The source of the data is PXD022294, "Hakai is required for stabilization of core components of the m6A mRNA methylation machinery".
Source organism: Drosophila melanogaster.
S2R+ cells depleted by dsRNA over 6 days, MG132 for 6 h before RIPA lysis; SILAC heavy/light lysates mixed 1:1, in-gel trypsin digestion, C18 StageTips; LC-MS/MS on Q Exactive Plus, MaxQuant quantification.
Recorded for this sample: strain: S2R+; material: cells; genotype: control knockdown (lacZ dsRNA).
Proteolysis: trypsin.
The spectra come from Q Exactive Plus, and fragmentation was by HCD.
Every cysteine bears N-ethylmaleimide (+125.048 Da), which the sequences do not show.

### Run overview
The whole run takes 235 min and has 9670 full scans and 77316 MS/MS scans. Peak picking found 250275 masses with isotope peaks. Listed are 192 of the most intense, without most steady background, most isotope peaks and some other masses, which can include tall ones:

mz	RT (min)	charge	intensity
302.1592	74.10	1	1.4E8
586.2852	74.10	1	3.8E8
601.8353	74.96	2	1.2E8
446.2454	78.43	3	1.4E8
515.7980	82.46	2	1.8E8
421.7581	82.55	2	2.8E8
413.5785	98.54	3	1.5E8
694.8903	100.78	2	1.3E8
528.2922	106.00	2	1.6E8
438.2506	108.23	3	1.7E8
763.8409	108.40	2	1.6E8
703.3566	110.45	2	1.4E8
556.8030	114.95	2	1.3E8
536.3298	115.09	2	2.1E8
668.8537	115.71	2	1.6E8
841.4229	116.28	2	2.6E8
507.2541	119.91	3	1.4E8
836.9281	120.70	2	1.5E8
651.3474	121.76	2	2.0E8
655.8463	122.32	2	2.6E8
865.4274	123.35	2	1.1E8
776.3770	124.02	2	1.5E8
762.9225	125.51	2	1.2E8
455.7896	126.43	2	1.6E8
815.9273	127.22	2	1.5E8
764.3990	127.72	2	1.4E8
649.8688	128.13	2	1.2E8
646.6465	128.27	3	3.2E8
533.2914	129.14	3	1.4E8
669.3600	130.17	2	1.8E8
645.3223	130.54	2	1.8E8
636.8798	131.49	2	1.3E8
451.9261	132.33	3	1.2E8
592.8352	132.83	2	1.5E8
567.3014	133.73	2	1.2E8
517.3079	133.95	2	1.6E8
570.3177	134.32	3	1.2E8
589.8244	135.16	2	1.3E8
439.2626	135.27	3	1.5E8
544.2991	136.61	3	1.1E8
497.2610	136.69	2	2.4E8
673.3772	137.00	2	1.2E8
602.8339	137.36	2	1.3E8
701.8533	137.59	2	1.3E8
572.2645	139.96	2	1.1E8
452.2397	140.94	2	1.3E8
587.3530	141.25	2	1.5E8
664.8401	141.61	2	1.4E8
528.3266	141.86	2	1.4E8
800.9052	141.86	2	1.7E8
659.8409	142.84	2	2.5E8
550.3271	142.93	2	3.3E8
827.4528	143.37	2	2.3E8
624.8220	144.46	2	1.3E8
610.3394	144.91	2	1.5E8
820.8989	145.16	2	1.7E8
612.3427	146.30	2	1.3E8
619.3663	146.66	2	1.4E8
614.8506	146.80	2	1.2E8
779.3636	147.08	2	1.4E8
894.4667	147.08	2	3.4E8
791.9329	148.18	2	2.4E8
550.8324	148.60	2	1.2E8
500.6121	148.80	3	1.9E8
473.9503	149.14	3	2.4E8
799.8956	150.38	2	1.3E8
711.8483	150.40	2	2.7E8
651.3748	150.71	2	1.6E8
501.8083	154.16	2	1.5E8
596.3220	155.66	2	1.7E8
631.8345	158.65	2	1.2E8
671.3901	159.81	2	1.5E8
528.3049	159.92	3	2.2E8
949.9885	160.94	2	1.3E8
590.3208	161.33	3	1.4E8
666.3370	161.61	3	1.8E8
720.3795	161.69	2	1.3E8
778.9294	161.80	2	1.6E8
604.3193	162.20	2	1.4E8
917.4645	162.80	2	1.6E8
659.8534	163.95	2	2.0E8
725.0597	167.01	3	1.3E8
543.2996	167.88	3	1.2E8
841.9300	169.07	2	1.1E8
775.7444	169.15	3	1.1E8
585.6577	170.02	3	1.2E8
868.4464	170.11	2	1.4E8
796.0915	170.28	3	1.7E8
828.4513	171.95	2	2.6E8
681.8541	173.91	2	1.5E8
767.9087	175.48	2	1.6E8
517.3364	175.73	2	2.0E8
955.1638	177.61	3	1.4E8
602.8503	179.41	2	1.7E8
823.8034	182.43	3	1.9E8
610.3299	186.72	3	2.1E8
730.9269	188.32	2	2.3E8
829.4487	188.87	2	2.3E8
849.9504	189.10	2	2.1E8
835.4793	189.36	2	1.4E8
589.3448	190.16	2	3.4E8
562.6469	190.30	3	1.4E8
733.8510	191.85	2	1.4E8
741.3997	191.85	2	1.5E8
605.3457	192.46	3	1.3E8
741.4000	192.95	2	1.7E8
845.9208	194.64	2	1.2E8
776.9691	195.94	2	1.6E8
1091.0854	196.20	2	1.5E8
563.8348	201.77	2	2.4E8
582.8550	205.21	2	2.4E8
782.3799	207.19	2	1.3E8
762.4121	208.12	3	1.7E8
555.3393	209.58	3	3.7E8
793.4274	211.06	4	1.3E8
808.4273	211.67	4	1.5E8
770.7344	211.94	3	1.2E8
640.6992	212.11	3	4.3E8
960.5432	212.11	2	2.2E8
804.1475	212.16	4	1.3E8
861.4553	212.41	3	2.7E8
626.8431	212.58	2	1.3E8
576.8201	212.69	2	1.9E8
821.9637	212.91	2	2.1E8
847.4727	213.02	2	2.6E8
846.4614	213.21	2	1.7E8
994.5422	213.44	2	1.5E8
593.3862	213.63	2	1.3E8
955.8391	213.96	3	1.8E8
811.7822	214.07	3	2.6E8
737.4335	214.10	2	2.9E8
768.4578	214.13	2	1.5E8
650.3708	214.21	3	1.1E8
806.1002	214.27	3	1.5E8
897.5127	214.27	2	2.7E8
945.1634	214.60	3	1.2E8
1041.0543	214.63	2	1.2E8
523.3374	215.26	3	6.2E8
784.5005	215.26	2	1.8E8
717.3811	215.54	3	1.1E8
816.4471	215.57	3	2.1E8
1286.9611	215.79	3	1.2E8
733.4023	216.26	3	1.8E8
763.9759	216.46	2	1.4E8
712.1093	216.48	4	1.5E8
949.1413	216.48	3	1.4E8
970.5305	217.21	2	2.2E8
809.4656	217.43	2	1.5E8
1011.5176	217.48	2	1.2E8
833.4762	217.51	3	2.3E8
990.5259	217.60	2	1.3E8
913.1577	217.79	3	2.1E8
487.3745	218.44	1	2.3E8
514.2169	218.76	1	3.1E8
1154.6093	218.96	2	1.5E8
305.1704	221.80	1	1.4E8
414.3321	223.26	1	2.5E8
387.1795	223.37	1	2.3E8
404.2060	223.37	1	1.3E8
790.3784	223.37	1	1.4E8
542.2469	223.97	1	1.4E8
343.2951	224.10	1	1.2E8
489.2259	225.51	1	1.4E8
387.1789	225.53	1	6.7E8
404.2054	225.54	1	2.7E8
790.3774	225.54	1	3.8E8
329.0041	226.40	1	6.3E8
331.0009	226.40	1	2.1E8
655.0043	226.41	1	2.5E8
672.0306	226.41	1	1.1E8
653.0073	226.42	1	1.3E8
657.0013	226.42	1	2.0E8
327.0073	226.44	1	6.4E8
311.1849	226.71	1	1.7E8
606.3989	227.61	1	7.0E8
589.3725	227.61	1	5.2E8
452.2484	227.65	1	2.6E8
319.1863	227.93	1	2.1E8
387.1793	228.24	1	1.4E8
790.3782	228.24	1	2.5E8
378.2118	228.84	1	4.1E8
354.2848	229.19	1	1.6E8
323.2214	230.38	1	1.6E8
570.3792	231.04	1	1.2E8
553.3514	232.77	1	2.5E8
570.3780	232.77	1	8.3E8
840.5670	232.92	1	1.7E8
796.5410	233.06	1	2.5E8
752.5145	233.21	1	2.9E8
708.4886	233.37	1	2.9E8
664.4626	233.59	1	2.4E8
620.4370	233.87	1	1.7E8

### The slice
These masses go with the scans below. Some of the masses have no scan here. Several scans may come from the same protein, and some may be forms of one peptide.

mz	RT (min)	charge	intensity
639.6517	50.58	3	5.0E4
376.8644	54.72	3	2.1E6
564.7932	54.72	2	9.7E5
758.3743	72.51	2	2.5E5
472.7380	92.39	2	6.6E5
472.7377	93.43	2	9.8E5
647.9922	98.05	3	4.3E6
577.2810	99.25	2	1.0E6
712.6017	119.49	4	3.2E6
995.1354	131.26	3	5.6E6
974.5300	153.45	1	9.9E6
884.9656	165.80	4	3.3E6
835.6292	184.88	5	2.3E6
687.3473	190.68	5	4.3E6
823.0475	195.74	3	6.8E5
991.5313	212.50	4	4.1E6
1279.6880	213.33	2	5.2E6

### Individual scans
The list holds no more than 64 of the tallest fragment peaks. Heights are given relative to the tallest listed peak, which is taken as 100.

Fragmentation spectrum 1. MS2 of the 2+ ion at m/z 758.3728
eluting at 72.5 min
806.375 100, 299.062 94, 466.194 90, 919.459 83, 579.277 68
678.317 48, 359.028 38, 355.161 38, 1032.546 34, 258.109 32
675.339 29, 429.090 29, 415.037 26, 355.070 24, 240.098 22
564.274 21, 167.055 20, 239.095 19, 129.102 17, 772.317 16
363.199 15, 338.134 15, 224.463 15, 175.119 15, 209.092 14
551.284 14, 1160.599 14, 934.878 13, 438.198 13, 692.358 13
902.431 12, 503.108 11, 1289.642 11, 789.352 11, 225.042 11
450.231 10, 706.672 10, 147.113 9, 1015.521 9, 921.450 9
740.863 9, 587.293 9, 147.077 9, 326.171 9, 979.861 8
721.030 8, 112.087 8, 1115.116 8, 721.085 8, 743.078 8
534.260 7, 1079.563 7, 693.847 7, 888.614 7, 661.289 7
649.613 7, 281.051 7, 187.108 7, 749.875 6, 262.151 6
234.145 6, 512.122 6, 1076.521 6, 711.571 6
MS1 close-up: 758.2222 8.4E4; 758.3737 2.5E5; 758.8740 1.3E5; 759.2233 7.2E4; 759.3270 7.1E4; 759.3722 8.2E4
Putative peptide: EPEQLLQNNSTSR, 99%
Protein: Large proline-rich protein BAG6 (clone 2.45, B7Z0D3)
Annotation: y7 (806.38), b4-18 (466.19), y8 (919.46), b5-18 (579.28), y6 (678.32), internal PEQ (355.16), y9 (1032.55), internal EQ (258.11), internal EQ-18 (240.10), y5 (564.27), y3 (363.20), b3-18 (338.13), y1 (175.12), b2-18 (209.09), y10 (1160.60), b6-18 (692.36), y8-17 (902.43), y11 (1289.64), y7-17 (789.35), y4 (450.23), y9-17 (1015.52), imm R-17 (112.09), y12^2 (693.85), y6-17 (661.29), y2 (262.15)

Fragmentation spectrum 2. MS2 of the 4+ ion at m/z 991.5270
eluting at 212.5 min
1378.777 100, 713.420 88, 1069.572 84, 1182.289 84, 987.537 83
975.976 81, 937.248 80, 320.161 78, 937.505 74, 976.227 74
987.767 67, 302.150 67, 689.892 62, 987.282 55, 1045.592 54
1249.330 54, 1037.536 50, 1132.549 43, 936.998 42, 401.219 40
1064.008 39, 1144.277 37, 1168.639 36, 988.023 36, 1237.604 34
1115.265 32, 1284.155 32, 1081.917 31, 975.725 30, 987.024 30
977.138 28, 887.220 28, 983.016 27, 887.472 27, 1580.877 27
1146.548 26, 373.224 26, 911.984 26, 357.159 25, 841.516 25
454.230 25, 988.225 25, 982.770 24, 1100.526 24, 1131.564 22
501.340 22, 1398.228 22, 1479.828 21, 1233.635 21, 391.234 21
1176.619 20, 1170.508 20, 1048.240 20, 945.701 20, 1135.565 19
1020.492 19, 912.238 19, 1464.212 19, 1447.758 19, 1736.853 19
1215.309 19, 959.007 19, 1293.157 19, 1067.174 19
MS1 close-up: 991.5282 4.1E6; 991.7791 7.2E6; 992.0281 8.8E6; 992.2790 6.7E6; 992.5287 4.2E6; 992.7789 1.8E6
Putative peptide: no reliable match

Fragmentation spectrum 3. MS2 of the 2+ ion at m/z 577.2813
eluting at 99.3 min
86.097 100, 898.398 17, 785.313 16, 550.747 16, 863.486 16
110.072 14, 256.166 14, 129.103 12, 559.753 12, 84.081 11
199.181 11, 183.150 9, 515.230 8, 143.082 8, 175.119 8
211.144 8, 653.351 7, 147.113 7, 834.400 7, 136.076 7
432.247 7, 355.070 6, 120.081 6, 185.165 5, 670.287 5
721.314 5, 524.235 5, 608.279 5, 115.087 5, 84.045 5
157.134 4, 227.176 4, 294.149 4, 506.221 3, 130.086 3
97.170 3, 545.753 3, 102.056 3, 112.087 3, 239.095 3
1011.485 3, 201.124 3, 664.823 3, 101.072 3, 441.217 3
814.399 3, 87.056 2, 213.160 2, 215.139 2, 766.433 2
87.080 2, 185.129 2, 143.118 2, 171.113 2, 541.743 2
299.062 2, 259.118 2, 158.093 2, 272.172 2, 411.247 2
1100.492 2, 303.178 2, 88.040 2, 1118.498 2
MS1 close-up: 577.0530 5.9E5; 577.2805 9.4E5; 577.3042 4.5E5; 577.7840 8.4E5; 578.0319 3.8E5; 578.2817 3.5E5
Putative peptide: AAILDNDFM[Oxidation]K, 99%
Protein: cGMP-dependent protein kinase, isozyme 2 forms cD4/T1/T3A/T3B (for, Q03043)
Annotation: imm L/I (86.10), y7 (898.40), y6 (785.31), b3 (256.17), y1-18 (129.10), imm K-17 (84.08), internal IL-28 (199.18), b2 (143.08), y1 (147.11), y7-64 (834.40), imm F (120.08), y5 (670.29), y6-64 (721.31), a2 (115.09), internal AI-28 (157.13), internal IL (227.18), y2 (294.15), y1-17 (130.09), y8 (1011.49), y3 (441.22), imm N (87.06), internal AI (185.13), imm D (88.04)

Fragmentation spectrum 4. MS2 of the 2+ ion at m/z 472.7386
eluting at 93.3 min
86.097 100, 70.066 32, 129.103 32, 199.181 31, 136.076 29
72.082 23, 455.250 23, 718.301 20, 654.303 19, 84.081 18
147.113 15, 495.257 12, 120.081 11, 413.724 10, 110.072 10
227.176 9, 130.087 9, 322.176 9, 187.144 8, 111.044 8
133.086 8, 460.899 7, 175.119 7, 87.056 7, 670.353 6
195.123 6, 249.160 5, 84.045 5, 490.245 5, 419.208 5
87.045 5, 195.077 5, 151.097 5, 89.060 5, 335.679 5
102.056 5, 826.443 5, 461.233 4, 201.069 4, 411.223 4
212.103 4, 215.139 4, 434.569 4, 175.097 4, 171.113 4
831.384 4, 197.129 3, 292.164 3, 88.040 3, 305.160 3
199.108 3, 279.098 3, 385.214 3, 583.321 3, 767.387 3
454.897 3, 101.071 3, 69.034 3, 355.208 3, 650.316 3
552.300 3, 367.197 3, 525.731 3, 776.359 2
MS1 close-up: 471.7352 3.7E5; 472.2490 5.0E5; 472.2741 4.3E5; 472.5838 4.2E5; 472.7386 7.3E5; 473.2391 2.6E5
Putative peptide: LLCAPM[Oxidation]R, 99%
Protein: Large proline-rich protein BAG6 (clone 2.45, B7Z0D3)
Annotation: imm L/I (86.10), imm P (70.07), a2 (199.18), y5 (718.30), y5-64 (654.30), b2 (227.18), y1 (175.12), y4 (490.25), y3 (419.21), y6 (831.38), y6-64 (767.39), y3-64 (355.21)

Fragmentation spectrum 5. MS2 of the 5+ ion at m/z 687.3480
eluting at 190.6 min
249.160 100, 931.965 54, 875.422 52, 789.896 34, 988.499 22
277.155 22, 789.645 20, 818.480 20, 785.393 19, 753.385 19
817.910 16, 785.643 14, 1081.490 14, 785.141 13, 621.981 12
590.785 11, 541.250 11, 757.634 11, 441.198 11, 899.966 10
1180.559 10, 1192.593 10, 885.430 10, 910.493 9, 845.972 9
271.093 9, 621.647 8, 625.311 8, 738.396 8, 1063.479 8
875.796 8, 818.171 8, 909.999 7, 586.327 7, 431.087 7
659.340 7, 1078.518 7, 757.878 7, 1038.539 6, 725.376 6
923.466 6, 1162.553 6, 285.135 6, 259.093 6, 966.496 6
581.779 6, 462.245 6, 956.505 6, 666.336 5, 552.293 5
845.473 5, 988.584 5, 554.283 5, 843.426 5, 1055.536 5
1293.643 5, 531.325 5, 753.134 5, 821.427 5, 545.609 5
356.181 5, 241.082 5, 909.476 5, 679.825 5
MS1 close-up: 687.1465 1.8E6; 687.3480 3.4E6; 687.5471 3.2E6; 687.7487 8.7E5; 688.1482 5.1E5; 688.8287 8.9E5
Putative peptide: unknown

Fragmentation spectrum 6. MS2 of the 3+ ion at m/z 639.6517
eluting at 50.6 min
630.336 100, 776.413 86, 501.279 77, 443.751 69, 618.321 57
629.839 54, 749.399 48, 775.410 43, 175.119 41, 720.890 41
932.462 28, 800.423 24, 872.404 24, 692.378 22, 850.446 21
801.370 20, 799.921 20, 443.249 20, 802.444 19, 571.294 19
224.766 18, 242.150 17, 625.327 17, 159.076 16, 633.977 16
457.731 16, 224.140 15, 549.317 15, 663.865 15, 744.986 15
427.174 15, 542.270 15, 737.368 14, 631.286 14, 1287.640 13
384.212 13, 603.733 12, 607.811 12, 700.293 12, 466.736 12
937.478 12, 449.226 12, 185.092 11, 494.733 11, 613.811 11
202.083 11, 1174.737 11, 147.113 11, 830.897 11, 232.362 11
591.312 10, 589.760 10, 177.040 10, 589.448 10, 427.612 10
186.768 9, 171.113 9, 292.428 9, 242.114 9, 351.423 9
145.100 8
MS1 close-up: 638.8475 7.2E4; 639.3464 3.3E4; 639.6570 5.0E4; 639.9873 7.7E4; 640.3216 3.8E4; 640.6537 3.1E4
Putative peptide: not identified

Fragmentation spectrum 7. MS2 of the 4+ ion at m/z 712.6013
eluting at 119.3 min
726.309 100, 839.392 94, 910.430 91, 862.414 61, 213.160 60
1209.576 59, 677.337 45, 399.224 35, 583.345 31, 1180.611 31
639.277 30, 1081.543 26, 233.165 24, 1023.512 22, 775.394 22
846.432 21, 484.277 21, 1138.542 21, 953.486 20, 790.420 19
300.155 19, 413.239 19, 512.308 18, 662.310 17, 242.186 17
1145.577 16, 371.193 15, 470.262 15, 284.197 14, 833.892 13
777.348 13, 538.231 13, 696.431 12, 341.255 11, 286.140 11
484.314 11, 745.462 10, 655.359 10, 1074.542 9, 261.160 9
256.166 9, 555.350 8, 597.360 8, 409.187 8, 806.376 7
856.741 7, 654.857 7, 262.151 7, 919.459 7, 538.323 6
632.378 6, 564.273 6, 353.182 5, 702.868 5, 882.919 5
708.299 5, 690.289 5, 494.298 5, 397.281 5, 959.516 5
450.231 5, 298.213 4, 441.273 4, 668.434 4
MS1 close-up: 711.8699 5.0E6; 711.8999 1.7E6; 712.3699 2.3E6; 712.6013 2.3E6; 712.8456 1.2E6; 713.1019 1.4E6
Putative peptide: FLPCNSHHIREPEQLLQNNSTSR isolated at M+2, 80%; or something else, 20%
Protein: Large proline-rich protein BAG6 (clone 2.45, B7Z0D3), if the peptide is right
Annotation: y21^3 (862.41), a2 (233.17), b2 (261.16), y7 (806.38), y2 (262.15), y8 (919.46), y5 (564.27), y4 (450.23)

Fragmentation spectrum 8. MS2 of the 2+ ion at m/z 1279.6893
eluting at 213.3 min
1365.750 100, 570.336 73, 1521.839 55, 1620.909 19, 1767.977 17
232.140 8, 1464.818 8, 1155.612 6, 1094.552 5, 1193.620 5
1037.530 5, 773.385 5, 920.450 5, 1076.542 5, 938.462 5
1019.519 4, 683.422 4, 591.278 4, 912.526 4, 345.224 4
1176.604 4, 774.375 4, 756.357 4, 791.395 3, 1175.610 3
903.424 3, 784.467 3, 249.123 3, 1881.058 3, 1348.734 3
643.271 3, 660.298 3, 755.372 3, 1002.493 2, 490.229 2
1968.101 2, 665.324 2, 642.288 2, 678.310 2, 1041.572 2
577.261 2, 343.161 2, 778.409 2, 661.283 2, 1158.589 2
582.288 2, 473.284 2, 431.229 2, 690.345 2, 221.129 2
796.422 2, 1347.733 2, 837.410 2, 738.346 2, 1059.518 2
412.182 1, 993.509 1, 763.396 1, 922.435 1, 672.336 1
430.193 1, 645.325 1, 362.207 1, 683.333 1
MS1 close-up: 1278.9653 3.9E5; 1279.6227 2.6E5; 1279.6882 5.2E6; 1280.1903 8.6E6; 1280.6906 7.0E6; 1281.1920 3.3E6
Putative peptide: TFLNDSLFVGVPINEQTIPGAIGR, 99%
Protein: Large proline-rich protein BAG6 (clone 2.45, B7Z0D3)
Annotation: y13 (1365.75), y6 (570.34), y15 (1521.84), y16 (1620.91), y17 (1767.98), y2 (232.14), y14 (1464.82), y11 (1155.61), b10 (1094.55), b11 (1193.62), b9 (1037.53), b7-18 (773.39), b8-18 (920.45), b10-18 (1076.54), b8 (938.46), b9-18 (1019.52), y7 (683.42), b5 (591.28), y9 (912.53), y3 (345.22), b11-17 (1176.60), b7-17 (774.38), b7 (791.40), b11-18 (1175.61), y8 (784.47), b2 (249.12), y18 (1881.06), y13-17 (1348.73), b6-18 (660.30), internal FLND (490.23), y19 (1968.10), b6 (678.31), y10 (1041.57), internal LND (343.16), b6-17 (661.28), internal PINEQ (582.29), y5 (473.28), a2 (221.13), y13-18 (1347.73), a7 (763.40), internal LNDS (430.19), b3 (362.21), internal PINEQT (683.33)

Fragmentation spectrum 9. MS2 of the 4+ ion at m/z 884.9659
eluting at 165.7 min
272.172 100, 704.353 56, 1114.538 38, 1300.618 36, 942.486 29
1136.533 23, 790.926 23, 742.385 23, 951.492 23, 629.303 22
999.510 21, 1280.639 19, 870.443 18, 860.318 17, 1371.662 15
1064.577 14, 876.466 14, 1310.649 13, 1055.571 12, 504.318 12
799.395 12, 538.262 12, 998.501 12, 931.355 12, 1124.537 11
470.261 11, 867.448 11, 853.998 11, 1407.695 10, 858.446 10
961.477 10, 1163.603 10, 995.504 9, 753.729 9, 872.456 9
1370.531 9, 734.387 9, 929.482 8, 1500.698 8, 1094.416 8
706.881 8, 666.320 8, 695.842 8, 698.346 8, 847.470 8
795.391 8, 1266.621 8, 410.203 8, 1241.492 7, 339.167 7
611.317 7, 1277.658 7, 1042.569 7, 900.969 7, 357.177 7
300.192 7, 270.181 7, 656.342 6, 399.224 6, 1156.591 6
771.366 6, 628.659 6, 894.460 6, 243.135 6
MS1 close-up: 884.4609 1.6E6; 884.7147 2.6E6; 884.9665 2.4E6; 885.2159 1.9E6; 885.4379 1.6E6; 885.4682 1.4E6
Putative peptide: LIPAPPTHSDVLTHTLIYGTPPSGAQQLNQDPR isolated at M+2, 90%
Protein: cGMP-dependent protein kinase, isozyme 2 forms cD4/T1/T3A/T3B (for, Q03043)
Annotation: y2 (272.17), y13^2 (704.35), b15^2 (790.93), y6 (742.39), y5 (629.30), y8 13C (999.51), y7 (870.44), b20^2 (1064.58), y12 (1310.65), b20-18^2 (1055.57), internal PPSGAQ (538.26), y8 (998.50), y13 (1407.70), y13-17^2 (695.84), b16^2 (847.47), internal PPSGA (410.20), internal PPSG (339.17)

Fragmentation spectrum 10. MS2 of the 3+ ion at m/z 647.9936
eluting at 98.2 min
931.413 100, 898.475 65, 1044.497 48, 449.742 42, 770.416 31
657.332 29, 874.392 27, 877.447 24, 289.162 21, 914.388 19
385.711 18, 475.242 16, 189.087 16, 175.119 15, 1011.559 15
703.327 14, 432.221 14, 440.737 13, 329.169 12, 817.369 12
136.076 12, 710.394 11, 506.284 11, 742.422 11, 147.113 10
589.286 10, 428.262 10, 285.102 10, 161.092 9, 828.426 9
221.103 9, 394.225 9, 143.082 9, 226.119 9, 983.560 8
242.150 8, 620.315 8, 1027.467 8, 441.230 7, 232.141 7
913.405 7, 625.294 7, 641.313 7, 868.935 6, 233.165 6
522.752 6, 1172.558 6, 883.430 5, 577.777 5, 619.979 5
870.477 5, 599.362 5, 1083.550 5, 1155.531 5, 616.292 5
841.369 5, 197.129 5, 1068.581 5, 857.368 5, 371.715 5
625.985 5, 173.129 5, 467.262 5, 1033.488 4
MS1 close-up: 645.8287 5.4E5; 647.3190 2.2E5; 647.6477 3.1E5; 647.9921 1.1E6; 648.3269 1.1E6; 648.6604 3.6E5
Putative peptide: STSRPQIQIGGNNNWGGR, 99%
Protein: Large proline-rich protein BAG6 (clone 2.45, B7Z0D3)
Annotation: y9 (931.41), b8 (898.48), y10 (1044.50), b8^2 (449.74), b7 (770.42), b6 (657.33), y8 (874.39), y16^2 (877.45), y3 (289.16), y9-17 (914.39), b7^2 (385.71), y4 (475.24), b2 (189.09), y1 (175.12), b9 (1011.56), y6 (703.33), b4 (432.22), b8-18^2 (440.74), b6^2 (329.17), y7 (817.37), b9^2 (506.28), a7 (742.42), y5 (589.29), a2 (161.09), internal PQ (226.12), a9 (983.56), internal QI (242.15), y10-17 (1027.47), b8-17^2 (441.23), y2 (232.14), y16-17^2 (868.94), y10^2 (522.75), y11 (1172.56), a8 (870.48), y11-17 (1155.53), b10 (1068.58), y8-17 (857.37), internal PQIQ (467.26)

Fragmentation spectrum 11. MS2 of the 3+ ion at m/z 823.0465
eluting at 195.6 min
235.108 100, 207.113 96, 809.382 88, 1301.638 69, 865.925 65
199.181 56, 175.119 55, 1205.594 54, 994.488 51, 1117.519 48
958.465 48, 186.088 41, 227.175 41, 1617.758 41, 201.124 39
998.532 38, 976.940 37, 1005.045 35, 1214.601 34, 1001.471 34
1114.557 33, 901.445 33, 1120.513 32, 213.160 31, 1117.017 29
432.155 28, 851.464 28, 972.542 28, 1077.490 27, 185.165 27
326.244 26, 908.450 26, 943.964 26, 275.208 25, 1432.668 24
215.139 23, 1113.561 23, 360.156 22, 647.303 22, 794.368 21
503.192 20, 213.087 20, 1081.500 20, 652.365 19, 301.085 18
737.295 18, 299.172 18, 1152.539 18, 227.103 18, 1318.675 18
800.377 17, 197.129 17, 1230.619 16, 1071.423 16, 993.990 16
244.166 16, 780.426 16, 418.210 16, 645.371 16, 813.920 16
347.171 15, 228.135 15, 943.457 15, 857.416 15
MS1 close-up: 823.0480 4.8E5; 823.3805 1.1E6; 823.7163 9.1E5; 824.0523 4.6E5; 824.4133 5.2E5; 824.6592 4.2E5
Putative peptide: unassigned

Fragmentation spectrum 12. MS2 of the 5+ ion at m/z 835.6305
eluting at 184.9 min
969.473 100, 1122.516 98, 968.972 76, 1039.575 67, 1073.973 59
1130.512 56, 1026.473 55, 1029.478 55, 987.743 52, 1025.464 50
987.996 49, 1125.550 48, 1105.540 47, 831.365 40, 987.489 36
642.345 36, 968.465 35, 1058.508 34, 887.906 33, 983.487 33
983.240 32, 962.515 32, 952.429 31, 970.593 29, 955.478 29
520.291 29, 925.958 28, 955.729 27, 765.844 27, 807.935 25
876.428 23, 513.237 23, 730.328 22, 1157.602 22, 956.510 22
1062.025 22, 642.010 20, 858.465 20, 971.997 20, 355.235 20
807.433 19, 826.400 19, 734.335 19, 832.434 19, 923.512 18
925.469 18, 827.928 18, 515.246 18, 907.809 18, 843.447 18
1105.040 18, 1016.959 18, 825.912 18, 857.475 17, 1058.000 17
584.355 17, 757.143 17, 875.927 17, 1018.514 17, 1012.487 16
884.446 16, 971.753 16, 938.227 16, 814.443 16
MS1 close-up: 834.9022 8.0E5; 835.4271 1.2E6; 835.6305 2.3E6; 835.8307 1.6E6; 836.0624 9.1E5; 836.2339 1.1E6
Putative peptide: IIQAMVN[Deamidated]GQRPNDIHVEFNAPNVM[Oxidation]SINLPVHVMTTVR isolated at M+2, 30%; or IIQAMVNGQRPNDIHVEFN[Deamidated]APNVM[Oxidation]SINLPVHVMTTVR isolated at M+2, 5%; or something else, 65%
Protein: Large proline-rich protein BAG6 (clone 2.45, B7Z0D3), if the peptide is right
Annotation (best match): y9 (1039.58), y17^3 13C (642.35), y17^2 (962.52), y9^2 (520.29), y14^2 13C (807.94), y17^3 (642.01), b3 (355.24), y14^2 (807.43), y7 (843.45)

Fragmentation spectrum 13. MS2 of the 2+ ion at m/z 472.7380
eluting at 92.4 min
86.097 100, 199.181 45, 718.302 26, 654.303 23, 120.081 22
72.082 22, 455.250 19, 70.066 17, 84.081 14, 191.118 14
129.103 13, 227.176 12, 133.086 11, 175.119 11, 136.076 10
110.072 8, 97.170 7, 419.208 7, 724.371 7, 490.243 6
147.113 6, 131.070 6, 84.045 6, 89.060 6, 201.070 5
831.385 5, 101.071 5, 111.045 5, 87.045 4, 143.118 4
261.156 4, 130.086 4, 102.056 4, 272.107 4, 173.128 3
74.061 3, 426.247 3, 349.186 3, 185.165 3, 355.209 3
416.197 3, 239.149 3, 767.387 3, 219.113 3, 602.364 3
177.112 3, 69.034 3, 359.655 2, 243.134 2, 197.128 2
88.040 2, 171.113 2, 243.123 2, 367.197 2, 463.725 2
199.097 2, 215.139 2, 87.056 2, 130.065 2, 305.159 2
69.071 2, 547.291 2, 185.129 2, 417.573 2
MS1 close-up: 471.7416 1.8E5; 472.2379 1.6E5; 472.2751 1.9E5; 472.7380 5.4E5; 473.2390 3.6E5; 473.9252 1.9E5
Same precursor as scan 4. The peaks in common include that scan's b2, y1, y3, y4, y5 and y6.
Putative peptide: LLCAPM[Oxidation]R, 99%
Protein: Large proline-rich protein BAG6 (clone 2.45, B7Z0D3)
Annotation: imm L/I (86.10), a2 (199.18), y5 (718.30), y5-64 (654.30), imm P (70.07), b2 (227.18), y1 (175.12), y3 (419.21), y4 (490.24), y6 (831.39), y4-64 (426.25), y3-64 (355.21), y6^2 (416.20), y6-64 (767.39), y5^2 (359.66)

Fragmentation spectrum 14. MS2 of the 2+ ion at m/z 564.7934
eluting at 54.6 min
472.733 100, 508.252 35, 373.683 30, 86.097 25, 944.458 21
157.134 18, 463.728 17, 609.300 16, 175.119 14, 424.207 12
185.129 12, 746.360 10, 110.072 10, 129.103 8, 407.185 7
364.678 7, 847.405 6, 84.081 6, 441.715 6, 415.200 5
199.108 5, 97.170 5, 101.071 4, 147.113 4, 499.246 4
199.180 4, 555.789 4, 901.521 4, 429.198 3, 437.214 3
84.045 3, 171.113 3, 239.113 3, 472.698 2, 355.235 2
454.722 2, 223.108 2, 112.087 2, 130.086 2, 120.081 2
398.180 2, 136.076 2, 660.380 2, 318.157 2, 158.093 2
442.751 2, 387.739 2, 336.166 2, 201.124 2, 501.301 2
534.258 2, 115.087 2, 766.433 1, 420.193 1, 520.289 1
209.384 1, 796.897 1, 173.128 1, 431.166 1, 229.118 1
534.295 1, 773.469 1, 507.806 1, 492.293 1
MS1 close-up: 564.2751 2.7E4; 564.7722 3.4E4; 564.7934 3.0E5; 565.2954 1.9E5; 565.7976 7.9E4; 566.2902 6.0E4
Putative peptide: IAPTHTAFDR, 99%
Protein: Large proline-rich protein BAG6 (clone 2.45, B7Z0D3)
Annotation: y8^2 (472.73), y4 (508.25), y6^2 (373.68), imm L/I (86.10), y8 (944.46), a2 (157.13), y8-18^2 (463.73), y5 (609.30), y1 (175.12), y7^2 (424.21), b2 (185.13), y6 (746.36), imm H (110.07), y6-18^2 (364.68), y7 (847.41), y7-18^2 (415.20), internal PT (199.11), y9-18^2 (499.25), p-18^2 (555.79), y3 (437.21), internal PT-28 (171.11), internal TH (239.11), imm R-17 (112.09), imm F (120.08), internal PTH-18 (318.16), y1-17 (158.09), internal PTH (336.17), b5 (520.29), a5 (492.29)

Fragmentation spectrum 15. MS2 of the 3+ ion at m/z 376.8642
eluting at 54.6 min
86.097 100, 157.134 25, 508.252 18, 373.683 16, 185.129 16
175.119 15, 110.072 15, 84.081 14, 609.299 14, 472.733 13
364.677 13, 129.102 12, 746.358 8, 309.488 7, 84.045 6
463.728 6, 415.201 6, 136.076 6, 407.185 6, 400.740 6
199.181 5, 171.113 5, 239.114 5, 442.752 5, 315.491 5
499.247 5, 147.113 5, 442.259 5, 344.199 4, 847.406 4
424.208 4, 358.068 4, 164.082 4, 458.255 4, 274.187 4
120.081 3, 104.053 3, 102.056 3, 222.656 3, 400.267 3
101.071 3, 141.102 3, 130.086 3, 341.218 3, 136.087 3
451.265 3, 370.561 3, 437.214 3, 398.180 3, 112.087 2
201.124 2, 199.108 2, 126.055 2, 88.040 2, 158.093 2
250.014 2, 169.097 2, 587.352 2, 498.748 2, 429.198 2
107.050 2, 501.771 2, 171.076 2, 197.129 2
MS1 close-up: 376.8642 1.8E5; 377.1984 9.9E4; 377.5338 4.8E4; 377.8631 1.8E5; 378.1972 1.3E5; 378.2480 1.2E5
The same neutral mass as scan 14, at another charge and at about the same time. Recurring here: scan 14's y3, y4, y5, y6, y6^2, y7, y7^2 and y8^2.
Putative peptide: IAPTHTAFDR, 99%
Protein: Large proline-rich protein BAG6 (clone 2.45, B7Z0D3)
Annotation: imm L/I (86.10), a2 (157.13), y4 (508.25), y6^2 (373.68), b2 (185.13), y1 (175.12), imm H (110.07), y5 (609.30), y8^2 (472.73), y6-18^2 (364.68), y6 (746.36), y8-18^2 (463.73), y7-18^2 (415.20), internal PT-28 (171.11), internal TH (239.11), y8^3 (315.49), y9-18^2 (499.25), y7 (847.41), y7^2 (424.21), imm F (120.08), internal AP-28 (141.10), y3 (437.21), imm R-17 (112.09), internal PT (199.11), imm D (88.04), y1-17 (158.09), internal AP (169.10)

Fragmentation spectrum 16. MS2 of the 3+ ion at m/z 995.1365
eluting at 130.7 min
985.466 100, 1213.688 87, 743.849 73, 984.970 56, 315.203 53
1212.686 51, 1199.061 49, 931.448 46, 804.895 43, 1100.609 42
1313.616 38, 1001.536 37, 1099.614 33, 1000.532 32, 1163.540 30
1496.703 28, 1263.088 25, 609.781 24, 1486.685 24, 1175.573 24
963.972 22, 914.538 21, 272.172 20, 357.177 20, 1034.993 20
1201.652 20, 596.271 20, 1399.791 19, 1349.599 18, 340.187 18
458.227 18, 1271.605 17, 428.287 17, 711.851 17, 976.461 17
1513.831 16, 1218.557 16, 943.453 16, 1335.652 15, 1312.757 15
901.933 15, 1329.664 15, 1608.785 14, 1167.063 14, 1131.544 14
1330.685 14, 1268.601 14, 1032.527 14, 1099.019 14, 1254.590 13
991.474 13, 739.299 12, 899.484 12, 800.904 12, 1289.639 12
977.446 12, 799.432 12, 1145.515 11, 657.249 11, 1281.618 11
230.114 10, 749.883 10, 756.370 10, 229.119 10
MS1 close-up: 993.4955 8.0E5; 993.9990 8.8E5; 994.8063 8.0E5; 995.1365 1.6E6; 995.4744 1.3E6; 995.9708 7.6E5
Putative peptide: DLQTQAEQSNRPQPPFSDAYISGM[Oxidation]SAK isolated at M+1, 99%
Protein: Large proline-rich protein BAG6 (clone 2.45, B7Z0D3)
Annotation: y14^2 (743.85), y22^2 (1199.06), y24^2 (1313.62), y21^2 (1163.54), b13 (1496.70), y23^2 (1263.09), y14 (1486.69), b3 (357.18), y19^2 (1034.99), y6 (596.27), b4 (458.23), b11 (1271.61), y14-64^2 (711.85), y9 (943.45), y22-64^2 (1167.06), y21-64^2 (1131.54), y20^2 (1099.02), y18^2 (991.47), y11 (1145.52), y24-64^2 (1281.62), b2 (229.12)

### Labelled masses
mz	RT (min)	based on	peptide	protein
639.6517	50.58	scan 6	no label	-
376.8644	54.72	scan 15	IAPTHTAFDR	clone 2.45
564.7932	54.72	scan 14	IAPTHTAFDR	clone 2.45
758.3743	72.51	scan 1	EPEQLLQNNSTSR	clone 2.45
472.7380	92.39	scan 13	LLCAPM[Oxidation]R	clone 2.45
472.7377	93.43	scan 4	LLCAPM[Oxidation]R	clone 2.45
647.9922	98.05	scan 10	STSRPQIQIGGNNNWGGR	clone 2.45
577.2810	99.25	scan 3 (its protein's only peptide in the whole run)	AAILDNDFM[Oxidation]K	for (rests on one peptide)
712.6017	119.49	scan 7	FLPCNSHHIREPEQLLQNNSTSR isolated at M+2 (uncertain)	clone 2.45, if the peptide is right
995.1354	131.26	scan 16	DLQTQAEQSNRPQPPFSDAYISGM[Oxidation]SAK isolated at M+1	clone 2.45
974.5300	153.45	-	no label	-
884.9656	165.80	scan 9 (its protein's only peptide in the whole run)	LIPAPPTHSDVLTHTLIYGTPPSGAQQLNQDPR isolated at M+2	for (rests on one peptide)
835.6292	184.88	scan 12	IIQAMVN[Deamidated]GQRPNDIHVEFNAPNVM[Oxidation]SINLPVHVMTTVR isolated at M+2 (only a guess)	clone 2.45, if the peptide is right
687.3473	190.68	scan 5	no label	-
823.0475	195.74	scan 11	no label	-
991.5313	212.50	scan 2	no label	-
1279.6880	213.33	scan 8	TFLNDSLFVGVPINEQTIPGAIGR	clone 2.45

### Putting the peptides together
- Scans 1, 4, 8, 10, 13, 14, 15 and 16: 6 peptides of Large proline-rich protein BAG6 (clone 2.45, B7Z0D3). These scans cover residues 725-752, 763-775, 988-1011, 1102-1108 and 1224-1250 of its 1346 residues. Scans 7 and 12 may belong here too.
- Scans 3 and 9: 2 peptides of cGMP-dependent protein kinase, isozyme 2 forms cD4/T1/T3A/T3B (for, Q03043). These scans cover residues 242-274 and 513-522 of its 1088 residues.